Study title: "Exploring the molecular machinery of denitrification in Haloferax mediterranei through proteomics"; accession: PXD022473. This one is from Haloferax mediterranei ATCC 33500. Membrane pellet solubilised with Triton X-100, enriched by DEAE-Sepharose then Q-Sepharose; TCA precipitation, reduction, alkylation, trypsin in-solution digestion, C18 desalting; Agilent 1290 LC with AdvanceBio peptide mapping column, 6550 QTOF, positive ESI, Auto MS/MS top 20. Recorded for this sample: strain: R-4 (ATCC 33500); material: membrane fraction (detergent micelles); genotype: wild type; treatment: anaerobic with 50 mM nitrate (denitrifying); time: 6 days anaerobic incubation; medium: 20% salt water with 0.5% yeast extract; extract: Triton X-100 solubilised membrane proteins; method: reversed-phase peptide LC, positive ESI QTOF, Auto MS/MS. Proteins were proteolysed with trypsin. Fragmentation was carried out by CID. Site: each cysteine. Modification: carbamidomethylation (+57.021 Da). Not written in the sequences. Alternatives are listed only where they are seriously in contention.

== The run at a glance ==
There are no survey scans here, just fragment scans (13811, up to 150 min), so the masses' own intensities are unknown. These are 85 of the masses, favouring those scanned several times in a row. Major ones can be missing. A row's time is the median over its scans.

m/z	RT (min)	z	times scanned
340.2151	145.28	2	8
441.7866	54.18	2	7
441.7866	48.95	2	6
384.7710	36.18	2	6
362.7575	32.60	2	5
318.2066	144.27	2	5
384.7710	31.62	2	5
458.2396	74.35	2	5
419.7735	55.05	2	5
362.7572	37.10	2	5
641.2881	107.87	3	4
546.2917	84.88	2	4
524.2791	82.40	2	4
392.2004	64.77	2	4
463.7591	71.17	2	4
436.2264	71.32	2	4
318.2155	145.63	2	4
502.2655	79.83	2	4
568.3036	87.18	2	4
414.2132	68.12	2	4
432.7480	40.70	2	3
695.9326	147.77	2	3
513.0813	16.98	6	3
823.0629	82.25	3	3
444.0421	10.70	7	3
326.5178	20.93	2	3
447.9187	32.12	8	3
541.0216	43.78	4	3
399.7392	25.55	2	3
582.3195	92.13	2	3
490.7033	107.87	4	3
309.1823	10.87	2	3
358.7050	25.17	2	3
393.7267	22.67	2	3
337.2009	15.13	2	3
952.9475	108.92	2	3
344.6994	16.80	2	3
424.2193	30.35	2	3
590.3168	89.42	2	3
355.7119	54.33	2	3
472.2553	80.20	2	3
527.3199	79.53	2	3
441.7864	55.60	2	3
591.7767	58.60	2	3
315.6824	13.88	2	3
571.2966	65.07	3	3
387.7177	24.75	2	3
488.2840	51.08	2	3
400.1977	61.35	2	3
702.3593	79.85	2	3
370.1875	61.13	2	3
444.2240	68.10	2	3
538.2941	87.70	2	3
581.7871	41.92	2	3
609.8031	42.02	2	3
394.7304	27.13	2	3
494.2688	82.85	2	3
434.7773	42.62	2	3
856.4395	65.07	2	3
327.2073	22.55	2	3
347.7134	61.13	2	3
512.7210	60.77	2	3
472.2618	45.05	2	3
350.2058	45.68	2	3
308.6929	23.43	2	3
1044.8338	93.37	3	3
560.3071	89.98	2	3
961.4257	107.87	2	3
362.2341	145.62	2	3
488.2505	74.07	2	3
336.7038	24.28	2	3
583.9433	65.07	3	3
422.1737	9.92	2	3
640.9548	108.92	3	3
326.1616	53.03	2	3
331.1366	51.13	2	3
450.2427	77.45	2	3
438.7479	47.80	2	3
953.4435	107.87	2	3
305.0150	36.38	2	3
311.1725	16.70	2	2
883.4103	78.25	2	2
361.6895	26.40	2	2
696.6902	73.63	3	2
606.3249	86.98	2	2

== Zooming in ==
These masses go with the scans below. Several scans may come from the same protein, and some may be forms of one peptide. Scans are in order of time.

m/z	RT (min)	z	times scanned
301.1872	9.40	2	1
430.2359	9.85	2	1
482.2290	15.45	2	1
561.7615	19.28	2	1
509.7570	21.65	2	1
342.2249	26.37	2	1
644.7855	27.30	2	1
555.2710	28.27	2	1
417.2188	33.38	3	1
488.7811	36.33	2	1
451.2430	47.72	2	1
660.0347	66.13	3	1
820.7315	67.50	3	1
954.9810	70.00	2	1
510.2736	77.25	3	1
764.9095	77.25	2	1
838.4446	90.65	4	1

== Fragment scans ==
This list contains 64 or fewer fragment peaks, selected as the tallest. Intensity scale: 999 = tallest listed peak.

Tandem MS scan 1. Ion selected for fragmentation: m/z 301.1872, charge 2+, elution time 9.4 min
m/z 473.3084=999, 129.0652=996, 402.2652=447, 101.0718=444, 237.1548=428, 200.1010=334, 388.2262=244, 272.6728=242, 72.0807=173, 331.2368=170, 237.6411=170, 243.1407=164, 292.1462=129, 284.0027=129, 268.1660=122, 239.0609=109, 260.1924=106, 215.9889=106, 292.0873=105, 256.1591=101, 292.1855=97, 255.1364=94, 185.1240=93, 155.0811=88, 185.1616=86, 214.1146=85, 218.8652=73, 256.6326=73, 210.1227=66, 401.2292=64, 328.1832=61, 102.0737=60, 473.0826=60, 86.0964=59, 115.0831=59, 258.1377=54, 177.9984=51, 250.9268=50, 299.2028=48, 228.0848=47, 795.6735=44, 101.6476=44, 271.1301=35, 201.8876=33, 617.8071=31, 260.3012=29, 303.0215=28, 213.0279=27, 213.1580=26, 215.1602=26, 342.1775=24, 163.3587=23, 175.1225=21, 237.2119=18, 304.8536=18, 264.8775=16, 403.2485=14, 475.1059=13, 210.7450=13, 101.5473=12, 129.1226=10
Top candidate: GAAAALK, probable
From: A-type ATP synthase subunit D (atpD, I3R1D4)
Ion assignments:
imm. L/I	86.10
a2	101.07
a2+i	102.07
b2	129.07
b3	200.10
internal-AAA	214.11
y5²⁺	237.15
y2	260.19
y6²⁺	272.67
p-H2O²⁺	292.19
y3	331.24
b5	342.18
y4	402.27
y5	473.31

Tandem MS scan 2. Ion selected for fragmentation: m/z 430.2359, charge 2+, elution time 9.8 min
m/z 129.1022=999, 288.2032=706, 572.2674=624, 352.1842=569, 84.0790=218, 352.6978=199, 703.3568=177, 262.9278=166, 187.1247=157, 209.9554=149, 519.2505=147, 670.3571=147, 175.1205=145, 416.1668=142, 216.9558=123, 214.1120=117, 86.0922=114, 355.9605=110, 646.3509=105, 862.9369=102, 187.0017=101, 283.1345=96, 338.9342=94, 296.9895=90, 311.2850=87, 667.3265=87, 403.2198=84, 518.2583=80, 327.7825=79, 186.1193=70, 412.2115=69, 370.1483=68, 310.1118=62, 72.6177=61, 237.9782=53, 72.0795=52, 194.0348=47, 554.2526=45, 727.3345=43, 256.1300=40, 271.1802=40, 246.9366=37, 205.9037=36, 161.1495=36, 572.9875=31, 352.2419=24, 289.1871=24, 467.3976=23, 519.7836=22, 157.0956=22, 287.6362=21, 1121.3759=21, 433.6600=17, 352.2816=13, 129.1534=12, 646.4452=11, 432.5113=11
Top candidate: GVGKDDIR, probable
From: Elongation factor 1-alpha (tef1A, I3R1H3)
Ion assignments:
imm. V	72.08
a2	129.10
b2	157.10
y1	175.12
y2-NH3	271.18
y2	288.20
y6²⁺	352.18
y4	518.26
b6-H2O	554.25
b6	572.27
y5	646.35

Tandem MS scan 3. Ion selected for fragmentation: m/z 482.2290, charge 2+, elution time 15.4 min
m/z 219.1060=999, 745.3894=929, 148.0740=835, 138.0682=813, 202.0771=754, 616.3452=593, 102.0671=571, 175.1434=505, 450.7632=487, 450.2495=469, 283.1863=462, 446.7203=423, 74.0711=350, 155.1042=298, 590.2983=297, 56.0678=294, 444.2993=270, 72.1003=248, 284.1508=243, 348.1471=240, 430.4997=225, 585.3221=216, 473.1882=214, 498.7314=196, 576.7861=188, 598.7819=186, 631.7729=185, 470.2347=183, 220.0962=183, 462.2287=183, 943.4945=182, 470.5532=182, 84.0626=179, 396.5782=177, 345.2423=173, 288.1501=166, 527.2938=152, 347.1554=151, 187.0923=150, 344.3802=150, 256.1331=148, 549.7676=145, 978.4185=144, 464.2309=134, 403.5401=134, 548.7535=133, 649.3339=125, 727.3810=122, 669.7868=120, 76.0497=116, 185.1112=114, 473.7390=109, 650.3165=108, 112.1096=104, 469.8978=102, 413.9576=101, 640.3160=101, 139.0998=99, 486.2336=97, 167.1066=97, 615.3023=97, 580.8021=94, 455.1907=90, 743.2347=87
Top candidate: AM[Oxidation]EGDVAVR, probable
From: A-type ATP synthase subunit D (atpD, I3R1D4)
Ion assignments:
y4	444.30
y8²⁺	446.72
y6	616.35
y7-H2O	727.38
y7	745.39

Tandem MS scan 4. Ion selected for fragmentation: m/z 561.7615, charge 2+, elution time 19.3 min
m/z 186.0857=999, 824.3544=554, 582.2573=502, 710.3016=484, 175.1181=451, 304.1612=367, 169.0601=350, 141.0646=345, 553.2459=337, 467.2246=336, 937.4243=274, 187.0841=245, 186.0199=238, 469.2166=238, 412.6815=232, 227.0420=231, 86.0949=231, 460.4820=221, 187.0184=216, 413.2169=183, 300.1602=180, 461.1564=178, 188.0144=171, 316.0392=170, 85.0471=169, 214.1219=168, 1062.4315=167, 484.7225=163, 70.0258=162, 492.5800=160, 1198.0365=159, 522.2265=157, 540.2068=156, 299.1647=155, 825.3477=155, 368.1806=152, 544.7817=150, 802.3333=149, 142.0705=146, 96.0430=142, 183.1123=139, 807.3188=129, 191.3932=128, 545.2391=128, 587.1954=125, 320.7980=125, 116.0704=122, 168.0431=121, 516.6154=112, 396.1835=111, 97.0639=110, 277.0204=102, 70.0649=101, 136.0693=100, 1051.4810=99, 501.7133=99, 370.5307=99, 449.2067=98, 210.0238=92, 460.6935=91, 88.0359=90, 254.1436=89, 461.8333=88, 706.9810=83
Top candidate: ANLNQDYER, secure
From: A-type ATP synthase subunit D (atpD, I3R1D4)
Ion assignments:
imm. L/I	86.09
b2-NH3	169.06
y1	175.12
b2	186.09
y2	304.16
b4-NH3	396.18
y6²⁺	412.68
b4	413.22
y3-H2O	449.21
y3	467.22
y7²⁺	469.22
p-NH3²⁺	553.25
y4	582.26
y5	710.30
b7-NH3	802.33
y6-NH3	807.32
y6	824.35
y7	937.42
y8	1051.48

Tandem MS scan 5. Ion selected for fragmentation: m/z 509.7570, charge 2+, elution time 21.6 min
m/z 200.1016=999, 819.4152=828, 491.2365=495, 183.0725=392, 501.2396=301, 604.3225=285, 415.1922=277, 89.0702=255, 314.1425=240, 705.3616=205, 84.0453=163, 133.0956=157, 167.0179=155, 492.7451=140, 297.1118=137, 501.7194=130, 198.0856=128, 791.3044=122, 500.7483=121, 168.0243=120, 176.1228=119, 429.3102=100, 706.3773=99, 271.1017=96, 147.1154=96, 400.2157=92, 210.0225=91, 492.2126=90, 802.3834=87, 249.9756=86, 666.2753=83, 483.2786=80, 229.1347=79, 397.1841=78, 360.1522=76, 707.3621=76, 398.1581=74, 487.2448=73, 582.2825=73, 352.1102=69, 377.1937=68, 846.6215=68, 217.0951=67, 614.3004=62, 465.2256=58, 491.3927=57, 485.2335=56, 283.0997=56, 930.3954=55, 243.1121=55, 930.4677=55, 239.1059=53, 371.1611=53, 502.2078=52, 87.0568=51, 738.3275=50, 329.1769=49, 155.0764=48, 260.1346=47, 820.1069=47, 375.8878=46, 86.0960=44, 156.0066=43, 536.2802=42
Top candidate: AQNTINMAR, secure
From: A-type ATP synthase subunit D (atpD, I3R1D4)
Ion assignments:
imm. Q-NH3	84.05
imm. L/I	86.10
b2-NH3	183.07
b2	200.10
b3-NH3	297.11
b3	314.14
internal-NTI	329.18
y3	377.19
b4-H2O	397.18
b4-NH3	398.16
b4	415.19
y8-H2O²⁺	465.23
y4	491.24
p-H2O²⁺	500.75
p-NH3²⁺	501.24
y5	604.32
y6	705.36
y7-NH3	802.38
y7	819.42

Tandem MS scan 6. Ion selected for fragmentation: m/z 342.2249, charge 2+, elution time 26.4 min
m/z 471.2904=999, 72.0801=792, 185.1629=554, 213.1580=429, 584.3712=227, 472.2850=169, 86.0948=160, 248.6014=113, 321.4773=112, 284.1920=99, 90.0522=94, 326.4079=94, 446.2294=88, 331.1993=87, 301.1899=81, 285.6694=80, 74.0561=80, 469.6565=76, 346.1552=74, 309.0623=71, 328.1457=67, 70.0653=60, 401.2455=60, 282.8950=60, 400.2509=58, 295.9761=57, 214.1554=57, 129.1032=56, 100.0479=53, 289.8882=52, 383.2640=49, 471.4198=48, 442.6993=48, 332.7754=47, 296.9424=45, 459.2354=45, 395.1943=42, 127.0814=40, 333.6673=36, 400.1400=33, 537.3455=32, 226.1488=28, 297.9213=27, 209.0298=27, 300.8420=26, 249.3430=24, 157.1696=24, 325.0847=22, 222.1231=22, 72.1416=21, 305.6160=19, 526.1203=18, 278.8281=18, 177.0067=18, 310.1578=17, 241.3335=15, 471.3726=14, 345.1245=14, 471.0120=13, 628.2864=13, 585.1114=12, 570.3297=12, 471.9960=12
Top candidate: VLAVGPK, probable
From: DoxX family protein (E6P09_03500, A0A4P8P4G9)
Ion assignments:
imm. P	70.07
imm. V	72.08
imm. L/I	86.09
y1-H2O	129.10
a2	185.16
b2	213.16
b3	284.19
y3	301.19
b4	383.26
y4	400.25
y5	471.29
b6	537.35
y6	584.37

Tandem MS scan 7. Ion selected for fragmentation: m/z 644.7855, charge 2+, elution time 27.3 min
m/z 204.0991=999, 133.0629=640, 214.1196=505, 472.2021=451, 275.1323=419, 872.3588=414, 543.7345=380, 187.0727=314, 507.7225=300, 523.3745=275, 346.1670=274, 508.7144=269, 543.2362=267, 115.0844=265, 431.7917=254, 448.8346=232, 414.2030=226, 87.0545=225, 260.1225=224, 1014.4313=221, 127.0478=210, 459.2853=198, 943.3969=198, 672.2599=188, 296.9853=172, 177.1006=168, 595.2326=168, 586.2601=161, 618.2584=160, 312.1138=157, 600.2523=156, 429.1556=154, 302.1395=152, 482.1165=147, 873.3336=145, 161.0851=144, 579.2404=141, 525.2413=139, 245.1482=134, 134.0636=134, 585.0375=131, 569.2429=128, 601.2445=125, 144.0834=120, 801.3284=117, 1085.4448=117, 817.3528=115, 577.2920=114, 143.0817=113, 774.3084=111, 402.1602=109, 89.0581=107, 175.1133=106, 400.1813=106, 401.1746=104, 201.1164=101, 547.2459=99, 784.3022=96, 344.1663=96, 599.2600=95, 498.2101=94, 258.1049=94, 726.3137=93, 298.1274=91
Top candidate: AAAEEAEAEAAAAN, secure
From: A-type ATP synthase subunit D (atpD, I3R1D4)
Ion assignments:
imm. N	87.05
a2	115.08
y1	133.06
b2	143.08
y2-NH3	187.07
y2	204.10
b3	214.12
y3-NH3	258.10
y3	275.13
y4	346.17
y5-NH3	400.18
b5	472.20
b6	543.24
y7-NH3	600.25
y9	817.35
b9	872.36
b10	943.40
b11	1014.43

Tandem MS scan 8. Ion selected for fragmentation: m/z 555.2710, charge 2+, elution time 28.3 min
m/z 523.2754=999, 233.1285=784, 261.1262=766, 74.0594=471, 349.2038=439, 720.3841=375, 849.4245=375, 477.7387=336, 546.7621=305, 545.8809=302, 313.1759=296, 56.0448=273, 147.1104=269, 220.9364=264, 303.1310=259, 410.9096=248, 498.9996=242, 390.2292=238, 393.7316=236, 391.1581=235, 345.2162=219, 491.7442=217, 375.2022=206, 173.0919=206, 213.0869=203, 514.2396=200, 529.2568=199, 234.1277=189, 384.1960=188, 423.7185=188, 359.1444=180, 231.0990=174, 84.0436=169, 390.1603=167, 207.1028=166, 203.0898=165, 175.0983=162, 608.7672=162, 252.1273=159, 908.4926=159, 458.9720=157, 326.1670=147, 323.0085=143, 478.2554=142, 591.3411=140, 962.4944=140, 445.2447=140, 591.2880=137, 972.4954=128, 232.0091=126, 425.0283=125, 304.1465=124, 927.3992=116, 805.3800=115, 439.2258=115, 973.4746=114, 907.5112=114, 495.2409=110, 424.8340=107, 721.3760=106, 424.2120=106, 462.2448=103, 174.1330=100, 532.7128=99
Top candidate: M[Oxidation]LEEIETTK, secure
From: A-type ATP synthase subunit D (atpD, I3R1D4)
Ion assignments:
imm. T	74.06
imm. E-H2O	84.04
y1	147.11
a2	233.13
b2	261.13
y3	349.20
y4	478.26
p-CH4SO²⁺	523.28
p-NH3²⁺	546.76
y5	591.34
y6	720.38
y7	849.42
y8	962.49

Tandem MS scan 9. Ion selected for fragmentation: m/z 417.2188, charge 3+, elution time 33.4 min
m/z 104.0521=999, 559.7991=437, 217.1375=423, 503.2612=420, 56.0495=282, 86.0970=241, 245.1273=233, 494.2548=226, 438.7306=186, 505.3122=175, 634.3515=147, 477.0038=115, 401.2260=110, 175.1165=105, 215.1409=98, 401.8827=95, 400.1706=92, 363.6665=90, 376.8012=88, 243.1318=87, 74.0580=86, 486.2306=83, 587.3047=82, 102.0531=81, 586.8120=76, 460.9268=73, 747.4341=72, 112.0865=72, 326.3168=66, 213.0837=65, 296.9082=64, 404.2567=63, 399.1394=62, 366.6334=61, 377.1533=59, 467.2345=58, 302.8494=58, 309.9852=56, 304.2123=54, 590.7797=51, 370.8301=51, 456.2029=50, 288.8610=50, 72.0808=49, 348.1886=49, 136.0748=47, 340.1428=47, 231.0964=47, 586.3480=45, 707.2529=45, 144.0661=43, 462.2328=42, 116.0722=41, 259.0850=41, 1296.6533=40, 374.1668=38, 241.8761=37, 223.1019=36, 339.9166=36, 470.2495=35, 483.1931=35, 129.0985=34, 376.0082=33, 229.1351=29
Top candidate: MLEEIETTKR, secure
From: A-type ATP synthase subunit D (atpD, I3R1D4)
Ion assignments:
imm. T	74.06
imm. L/I	86.10
imm. E	102.05
imm. M	104.05
imm. R-NH3	112.09
y1	175.12
internal-ET-H2O	213.08
a2	217.14
internal-ET	231.10
internal-LE	243.13
b2	245.13
b3	374.17
y3	404.26
y7²⁺	438.73
y8-H2O²⁺	494.25
y8²⁺	503.26
y4	505.31
y9²⁺	559.80
y5	634.35
y6	747.43

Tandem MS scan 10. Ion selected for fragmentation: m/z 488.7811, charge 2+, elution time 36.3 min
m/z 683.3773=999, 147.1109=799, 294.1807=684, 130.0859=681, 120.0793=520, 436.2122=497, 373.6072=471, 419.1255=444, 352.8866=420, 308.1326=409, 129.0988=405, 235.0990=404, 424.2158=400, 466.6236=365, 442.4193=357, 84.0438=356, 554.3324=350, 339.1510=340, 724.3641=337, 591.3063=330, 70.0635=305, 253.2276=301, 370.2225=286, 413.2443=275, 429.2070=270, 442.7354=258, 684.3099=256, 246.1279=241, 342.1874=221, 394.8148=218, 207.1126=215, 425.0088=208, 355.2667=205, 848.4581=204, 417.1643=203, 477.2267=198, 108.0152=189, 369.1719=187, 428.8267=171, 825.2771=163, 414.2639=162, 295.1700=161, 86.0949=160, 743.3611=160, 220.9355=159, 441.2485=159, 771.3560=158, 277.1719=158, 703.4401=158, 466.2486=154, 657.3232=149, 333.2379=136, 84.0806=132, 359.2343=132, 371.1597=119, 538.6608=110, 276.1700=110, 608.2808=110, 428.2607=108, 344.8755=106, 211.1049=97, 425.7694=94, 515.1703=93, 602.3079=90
Top candidate: RVNALEFK, secure
From: A-type ATP synthase subunit D (atpD, I3R1D4)
Ion assignments:
imm. E-H2O	84.04
imm. K-NH3	84.08
imm. L/I	86.09
imm. F	120.08
y1-NH3	130.09
y1	147.11
y2-H2O	276.17
y2	294.18
y5-H2O²⁺	295.17
b6²⁺	342.19
b3	370.22
b4	441.25
b5	554.33
b6	683.38

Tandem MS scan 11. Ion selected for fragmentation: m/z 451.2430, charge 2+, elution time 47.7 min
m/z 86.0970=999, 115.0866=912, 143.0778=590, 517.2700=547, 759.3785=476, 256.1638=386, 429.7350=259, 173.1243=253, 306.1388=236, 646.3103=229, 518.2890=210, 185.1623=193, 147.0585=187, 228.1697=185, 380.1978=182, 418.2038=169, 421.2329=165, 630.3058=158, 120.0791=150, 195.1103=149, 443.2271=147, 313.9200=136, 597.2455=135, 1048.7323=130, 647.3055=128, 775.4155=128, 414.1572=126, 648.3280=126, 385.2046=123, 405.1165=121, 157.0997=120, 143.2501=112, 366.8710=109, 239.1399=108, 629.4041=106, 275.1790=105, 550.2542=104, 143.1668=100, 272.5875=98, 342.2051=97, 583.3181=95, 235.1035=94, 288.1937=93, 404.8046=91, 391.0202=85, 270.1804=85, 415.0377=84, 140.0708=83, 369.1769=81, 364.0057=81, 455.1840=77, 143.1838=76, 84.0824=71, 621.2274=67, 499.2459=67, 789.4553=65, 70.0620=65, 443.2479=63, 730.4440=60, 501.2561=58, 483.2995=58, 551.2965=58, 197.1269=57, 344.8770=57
Top candidate: [Carbamyl]-VLEVNER, probable
From: Elongation factor 1-alpha (tef1A, I3R1H3)
Ion assignments:
imm. L/I	86.10
a1	115.09
b1	143.08
a2	228.17
b2	256.16
y6²⁺	380.20
b3	385.20
y3	418.20
y4	517.27
y5	646.31

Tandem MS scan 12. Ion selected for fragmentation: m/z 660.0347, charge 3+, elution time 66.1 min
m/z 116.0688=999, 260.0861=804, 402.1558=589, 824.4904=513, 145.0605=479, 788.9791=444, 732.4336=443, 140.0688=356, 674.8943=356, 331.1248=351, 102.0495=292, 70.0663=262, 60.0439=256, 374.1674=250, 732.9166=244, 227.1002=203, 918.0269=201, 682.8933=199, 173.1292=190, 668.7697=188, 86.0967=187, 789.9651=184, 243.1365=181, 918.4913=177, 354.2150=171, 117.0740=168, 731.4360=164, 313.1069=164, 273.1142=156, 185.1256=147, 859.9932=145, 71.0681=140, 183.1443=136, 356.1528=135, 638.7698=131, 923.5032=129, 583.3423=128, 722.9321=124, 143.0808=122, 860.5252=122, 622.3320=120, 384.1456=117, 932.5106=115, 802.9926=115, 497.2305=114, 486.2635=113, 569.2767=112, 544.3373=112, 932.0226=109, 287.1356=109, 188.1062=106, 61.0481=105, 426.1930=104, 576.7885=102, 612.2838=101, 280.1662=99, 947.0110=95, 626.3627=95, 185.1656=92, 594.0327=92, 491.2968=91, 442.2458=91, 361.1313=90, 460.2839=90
Top candidate: SGDAAIVTVRPQKPLSIEP, probable
From: Elongation factor 1-alpha (tef1A, I3R1H3)
Ion assignments:
a1	60.04
imm. P	70.07
imm. L/I	86.10
y1	116.07
y1+i	117.07
internal-AA	143.08
b2	145.06
y2-H2O	227.10
b3	260.09
b4	331.12
internal-PQK	354.22
a5	374.17
b5-H2O	384.15
b5	402.16
b6-H2O	497.23
y12²⁺	682.89
y13²⁺	732.43
y14²⁺	788.98
y15²⁺	824.49
b18-NH3²⁺	923.50
b18²⁺	932.02

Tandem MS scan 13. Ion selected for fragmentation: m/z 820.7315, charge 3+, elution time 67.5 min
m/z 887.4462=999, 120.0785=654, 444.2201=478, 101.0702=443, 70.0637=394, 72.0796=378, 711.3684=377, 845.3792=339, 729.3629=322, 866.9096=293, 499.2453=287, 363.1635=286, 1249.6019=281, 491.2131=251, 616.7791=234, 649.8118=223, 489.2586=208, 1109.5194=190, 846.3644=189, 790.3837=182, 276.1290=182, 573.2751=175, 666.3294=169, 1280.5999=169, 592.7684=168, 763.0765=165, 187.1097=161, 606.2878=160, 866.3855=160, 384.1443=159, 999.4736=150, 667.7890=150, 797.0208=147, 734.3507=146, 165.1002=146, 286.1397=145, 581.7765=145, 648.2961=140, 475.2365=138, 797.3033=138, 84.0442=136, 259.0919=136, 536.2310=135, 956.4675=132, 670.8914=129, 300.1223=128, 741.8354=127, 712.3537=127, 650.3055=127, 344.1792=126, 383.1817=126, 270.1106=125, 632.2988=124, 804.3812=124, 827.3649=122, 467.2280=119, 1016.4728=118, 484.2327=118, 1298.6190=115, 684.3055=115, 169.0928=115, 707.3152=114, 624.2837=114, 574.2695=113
Top candidate: IETGTLNPGDNVSFQPSDVGGEVK, probable
From: Elongation factor 1-alpha (tef1A, I3R1H3)
Ion assignments:
imm. P	70.06
imm. V	72.08
imm. E-H2O	84.04
imm. Q	101.07
imm. F	120.08
internal-FQ	276.13
b3	344.18
internal-SFQ	363.16
b4-H2O	383.18
internal-NPGD	384.14
y9²⁺	444.22
b5-H2O	484.23
y5	489.26
y10-H2O²⁺	499.25
y11-NH3²⁺	573.28
y11²⁺	581.78
y12-NH3²⁺	616.78
y13-NH3²⁺	666.33
b7-H2O	711.37
b7-NH3	712.35
b7	729.36
y8	790.38
y9	887.45
y22²⁺	1109.52
y12	1249.60
b13-H2O	1280.60
b13	1298.62

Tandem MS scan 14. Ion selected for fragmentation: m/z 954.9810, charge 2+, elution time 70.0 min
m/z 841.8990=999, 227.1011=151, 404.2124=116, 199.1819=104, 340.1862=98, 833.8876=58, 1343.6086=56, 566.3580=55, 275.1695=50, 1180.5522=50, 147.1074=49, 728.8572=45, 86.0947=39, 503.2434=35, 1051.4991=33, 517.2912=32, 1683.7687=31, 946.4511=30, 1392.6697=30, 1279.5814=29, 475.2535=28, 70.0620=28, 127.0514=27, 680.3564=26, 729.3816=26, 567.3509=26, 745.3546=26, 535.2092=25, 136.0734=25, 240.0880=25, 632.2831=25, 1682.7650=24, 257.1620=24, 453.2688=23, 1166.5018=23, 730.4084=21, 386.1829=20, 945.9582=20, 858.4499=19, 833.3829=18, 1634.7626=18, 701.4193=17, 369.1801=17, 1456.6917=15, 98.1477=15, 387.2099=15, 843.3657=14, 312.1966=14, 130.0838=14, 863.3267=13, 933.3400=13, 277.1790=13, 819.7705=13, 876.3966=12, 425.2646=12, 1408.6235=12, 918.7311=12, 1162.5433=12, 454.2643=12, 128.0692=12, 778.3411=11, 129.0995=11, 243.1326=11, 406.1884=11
Top candidate: LLPELYENQEYIEQK, secure
From: A-type ATP synthase subunit D (atpD, I3R1D4)
Ion assignments:
imm. L/I	86.09
y1-NH3	130.08
imm. Y	136.07
a2	199.18
internal-PE	227.10
internal-EL	243.13
y2-H2O	257.16
y2	275.17
internal-LPE	340.19
y3	404.21
b4	453.27
y4	517.29
internal-YENQ	535.21
b5	566.36
y5	680.36
y11²⁺	728.86
y13-NH3²⁺	833.38
y13²⁺	841.90
b7	858.45
p-NH3²⁺	946.45
y8	1051.50
y9-H2O	1162.54
y9	1180.55
y10	1343.61
b11	1392.67
y11	1456.69
b13	1634.76
y13	1682.77
y13+i	1683.77

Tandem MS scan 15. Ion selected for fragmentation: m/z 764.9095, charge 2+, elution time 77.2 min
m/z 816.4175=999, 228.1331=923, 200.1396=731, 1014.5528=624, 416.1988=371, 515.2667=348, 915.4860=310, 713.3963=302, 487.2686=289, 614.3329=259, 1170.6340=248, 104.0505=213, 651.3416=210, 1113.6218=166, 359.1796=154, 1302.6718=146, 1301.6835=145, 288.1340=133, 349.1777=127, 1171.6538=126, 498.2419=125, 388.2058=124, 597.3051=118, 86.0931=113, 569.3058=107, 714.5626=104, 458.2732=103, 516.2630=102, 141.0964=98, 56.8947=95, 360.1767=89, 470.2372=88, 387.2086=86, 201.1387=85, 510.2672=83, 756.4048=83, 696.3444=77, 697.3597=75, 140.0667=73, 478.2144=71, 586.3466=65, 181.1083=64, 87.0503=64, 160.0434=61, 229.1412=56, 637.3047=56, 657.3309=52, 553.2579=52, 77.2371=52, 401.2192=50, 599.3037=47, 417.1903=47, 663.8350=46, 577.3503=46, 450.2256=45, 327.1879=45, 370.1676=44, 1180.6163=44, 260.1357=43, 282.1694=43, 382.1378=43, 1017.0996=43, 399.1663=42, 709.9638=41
Top candidate: NIMGVVVPQIESSR, secure
From: A-type ATP synthase subunit D (atpD, I3R1D4)
Ion assignments:
imm. M	104.05
a2	200.14
b2	228.13
internal-MGV	288.13
y3	349.18
b3	359.18
b4-NH3	399.17
internal-IMGV	401.22
b4	416.20
a5	487.27
b5-NH3	498.24
b5	515.27
b6-NH3	597.31
b6	614.33
y12²⁺	651.34
b7	713.40
p-NH3²⁺	756.40
y7	816.42
y8	915.49
y9	1014.55
y10	1113.62
y11	1170.63
b11	1180.62
y12	1301.68

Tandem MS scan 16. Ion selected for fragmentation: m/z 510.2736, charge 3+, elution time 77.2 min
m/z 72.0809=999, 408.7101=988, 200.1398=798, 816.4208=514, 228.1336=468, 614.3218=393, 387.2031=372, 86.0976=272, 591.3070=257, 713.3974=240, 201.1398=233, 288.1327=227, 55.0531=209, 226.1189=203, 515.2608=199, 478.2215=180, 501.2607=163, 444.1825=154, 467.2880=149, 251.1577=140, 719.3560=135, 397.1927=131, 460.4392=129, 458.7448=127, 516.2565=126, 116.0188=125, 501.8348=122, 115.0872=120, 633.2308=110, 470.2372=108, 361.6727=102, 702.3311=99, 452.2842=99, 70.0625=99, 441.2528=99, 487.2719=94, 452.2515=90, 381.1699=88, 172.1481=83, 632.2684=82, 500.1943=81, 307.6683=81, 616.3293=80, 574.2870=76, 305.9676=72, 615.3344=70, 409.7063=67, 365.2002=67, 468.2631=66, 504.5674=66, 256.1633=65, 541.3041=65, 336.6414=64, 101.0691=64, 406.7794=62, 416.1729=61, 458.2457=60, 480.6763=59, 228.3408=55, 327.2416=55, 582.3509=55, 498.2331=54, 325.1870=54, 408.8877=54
Same neutral mass as scan 15, in a different charge state and at about the same time. Recurring here: scan 15's b2, b5, b6, b7 and y7.
Top candidate: NIMGVVVPQIESSR, secure
From: A-type ATP synthase subunit D (atpD, I3R1D4)
Ion assignments:
imm. P	70.06
imm. V	72.08
imm. L/I	86.10
imm. Q	101.07
a2	200.14
internal-PQ	226.12
b2	228.13
internal-GVV	256.16
internal-VPQ	325.19
internal-MGVV	387.20
y7²⁺	408.71
y8²⁺	458.25
y4	478.22
b5-NH3	498.23
b5	515.26
y5-NH3	574.29
y5	591.31
b6	614.32
y6-NH3	702.33
b7	713.40
y6	719.36
y7	816.42

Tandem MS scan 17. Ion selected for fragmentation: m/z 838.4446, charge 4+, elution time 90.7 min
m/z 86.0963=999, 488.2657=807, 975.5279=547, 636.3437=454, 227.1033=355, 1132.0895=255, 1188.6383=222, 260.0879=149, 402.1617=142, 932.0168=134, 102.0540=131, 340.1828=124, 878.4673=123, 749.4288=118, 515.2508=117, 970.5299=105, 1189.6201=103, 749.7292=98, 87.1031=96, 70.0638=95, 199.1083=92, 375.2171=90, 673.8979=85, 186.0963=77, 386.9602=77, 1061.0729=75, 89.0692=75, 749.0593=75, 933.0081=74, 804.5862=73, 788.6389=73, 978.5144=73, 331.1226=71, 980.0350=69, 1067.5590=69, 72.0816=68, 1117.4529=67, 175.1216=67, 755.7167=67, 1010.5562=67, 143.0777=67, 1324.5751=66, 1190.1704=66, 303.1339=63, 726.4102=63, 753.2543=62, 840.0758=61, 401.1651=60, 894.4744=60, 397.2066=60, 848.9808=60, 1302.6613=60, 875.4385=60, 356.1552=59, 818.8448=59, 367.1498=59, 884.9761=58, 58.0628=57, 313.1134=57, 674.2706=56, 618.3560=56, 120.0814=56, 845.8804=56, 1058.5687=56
Against scan 12, this peptide measures about 1372.67 Da heavier. Shared peaks include that scan's b3, b4, b5 and b18²⁺.
Top candidate: SGDAAIVTVRPQKPLSIEPSSEIPELGSFAVR, probable
From: Elongation factor 1-alpha (tef1A, I3R1H3)
Ion assignments:
imm. P	70.06
imm. V	72.08
imm. L/I	86.10
imm. E	102.05
imm. F	120.08
y1	175.12
internal-EP-CO	199.11
internal-EP	227.10
b3	260.09
b4-H2O	313.11
b4	331.12
internal-IEP	340.18
y7²⁺	375.22
internal-PELG	397.21
internal-EPSS	401.17
b5	402.16
y9²⁺	488.27
b6	515.25
y6	636.34
y7	749.43
y8	878.47
b18²⁺	932.02
b10	970.53
y9	975.53
b21-H2O²⁺	1058.57
b21²⁺	1067.56
b22²⁺	1132.09
b23²⁺	1188.64

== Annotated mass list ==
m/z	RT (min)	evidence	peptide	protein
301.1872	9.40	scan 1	GAAAALK	atpD
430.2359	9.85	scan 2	GVGKDDIR	tef1A
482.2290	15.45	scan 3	AM[Oxidation]EGDVAVR	atpD
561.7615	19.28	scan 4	ANLNQDYER	atpD
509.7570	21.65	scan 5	AQNTINMAR	atpD
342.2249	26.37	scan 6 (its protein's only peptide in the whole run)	VLAVGPK	DoxX family protein (A0A4P8P4G9) (rests on one peptide)
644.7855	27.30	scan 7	AAAEEAEAEAAAAN	atpD
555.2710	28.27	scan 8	M[Oxidation]LEEIETTK	atpD
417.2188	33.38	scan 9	MLEEIETTKR	atpD
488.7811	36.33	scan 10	RVNALEFK	atpD
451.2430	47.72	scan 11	[Carbamyl]-VLEVNER	tef1A
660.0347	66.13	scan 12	SGDAAIVTVRPQKPLSIEP	tef1A
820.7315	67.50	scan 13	IETGTLNPGDNVSFQPSDVGGEVK	tef1A
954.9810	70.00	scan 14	LLPELYENQEYIEQK	atpD
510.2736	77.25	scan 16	NIMGVVVPQIESSR	atpD
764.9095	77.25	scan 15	NIMGVVVPQIESSR	atpD
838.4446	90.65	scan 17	SGDAAIVTVRPQKPLSIEPSSEIPELGSFAVR	tef1A

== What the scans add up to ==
- Scans 1, 3, 4, 5, 7, 8, 9, 10, 14, 15 and 16: 10 peptides of A-type ATP synthase subunit D (atpD, I3R1D4). These scans cover residues 52-85, 96-109, 155-187 and 215-228 of its 228 residues.
- Scans 2, 11, 12, 13 and 17: 5 peptides of Elongation factor 1-alpha (tef1A, I3R1H3). These scans cover residues 245-268, 292-299, 373-404 and 415-421 of its 421 residues.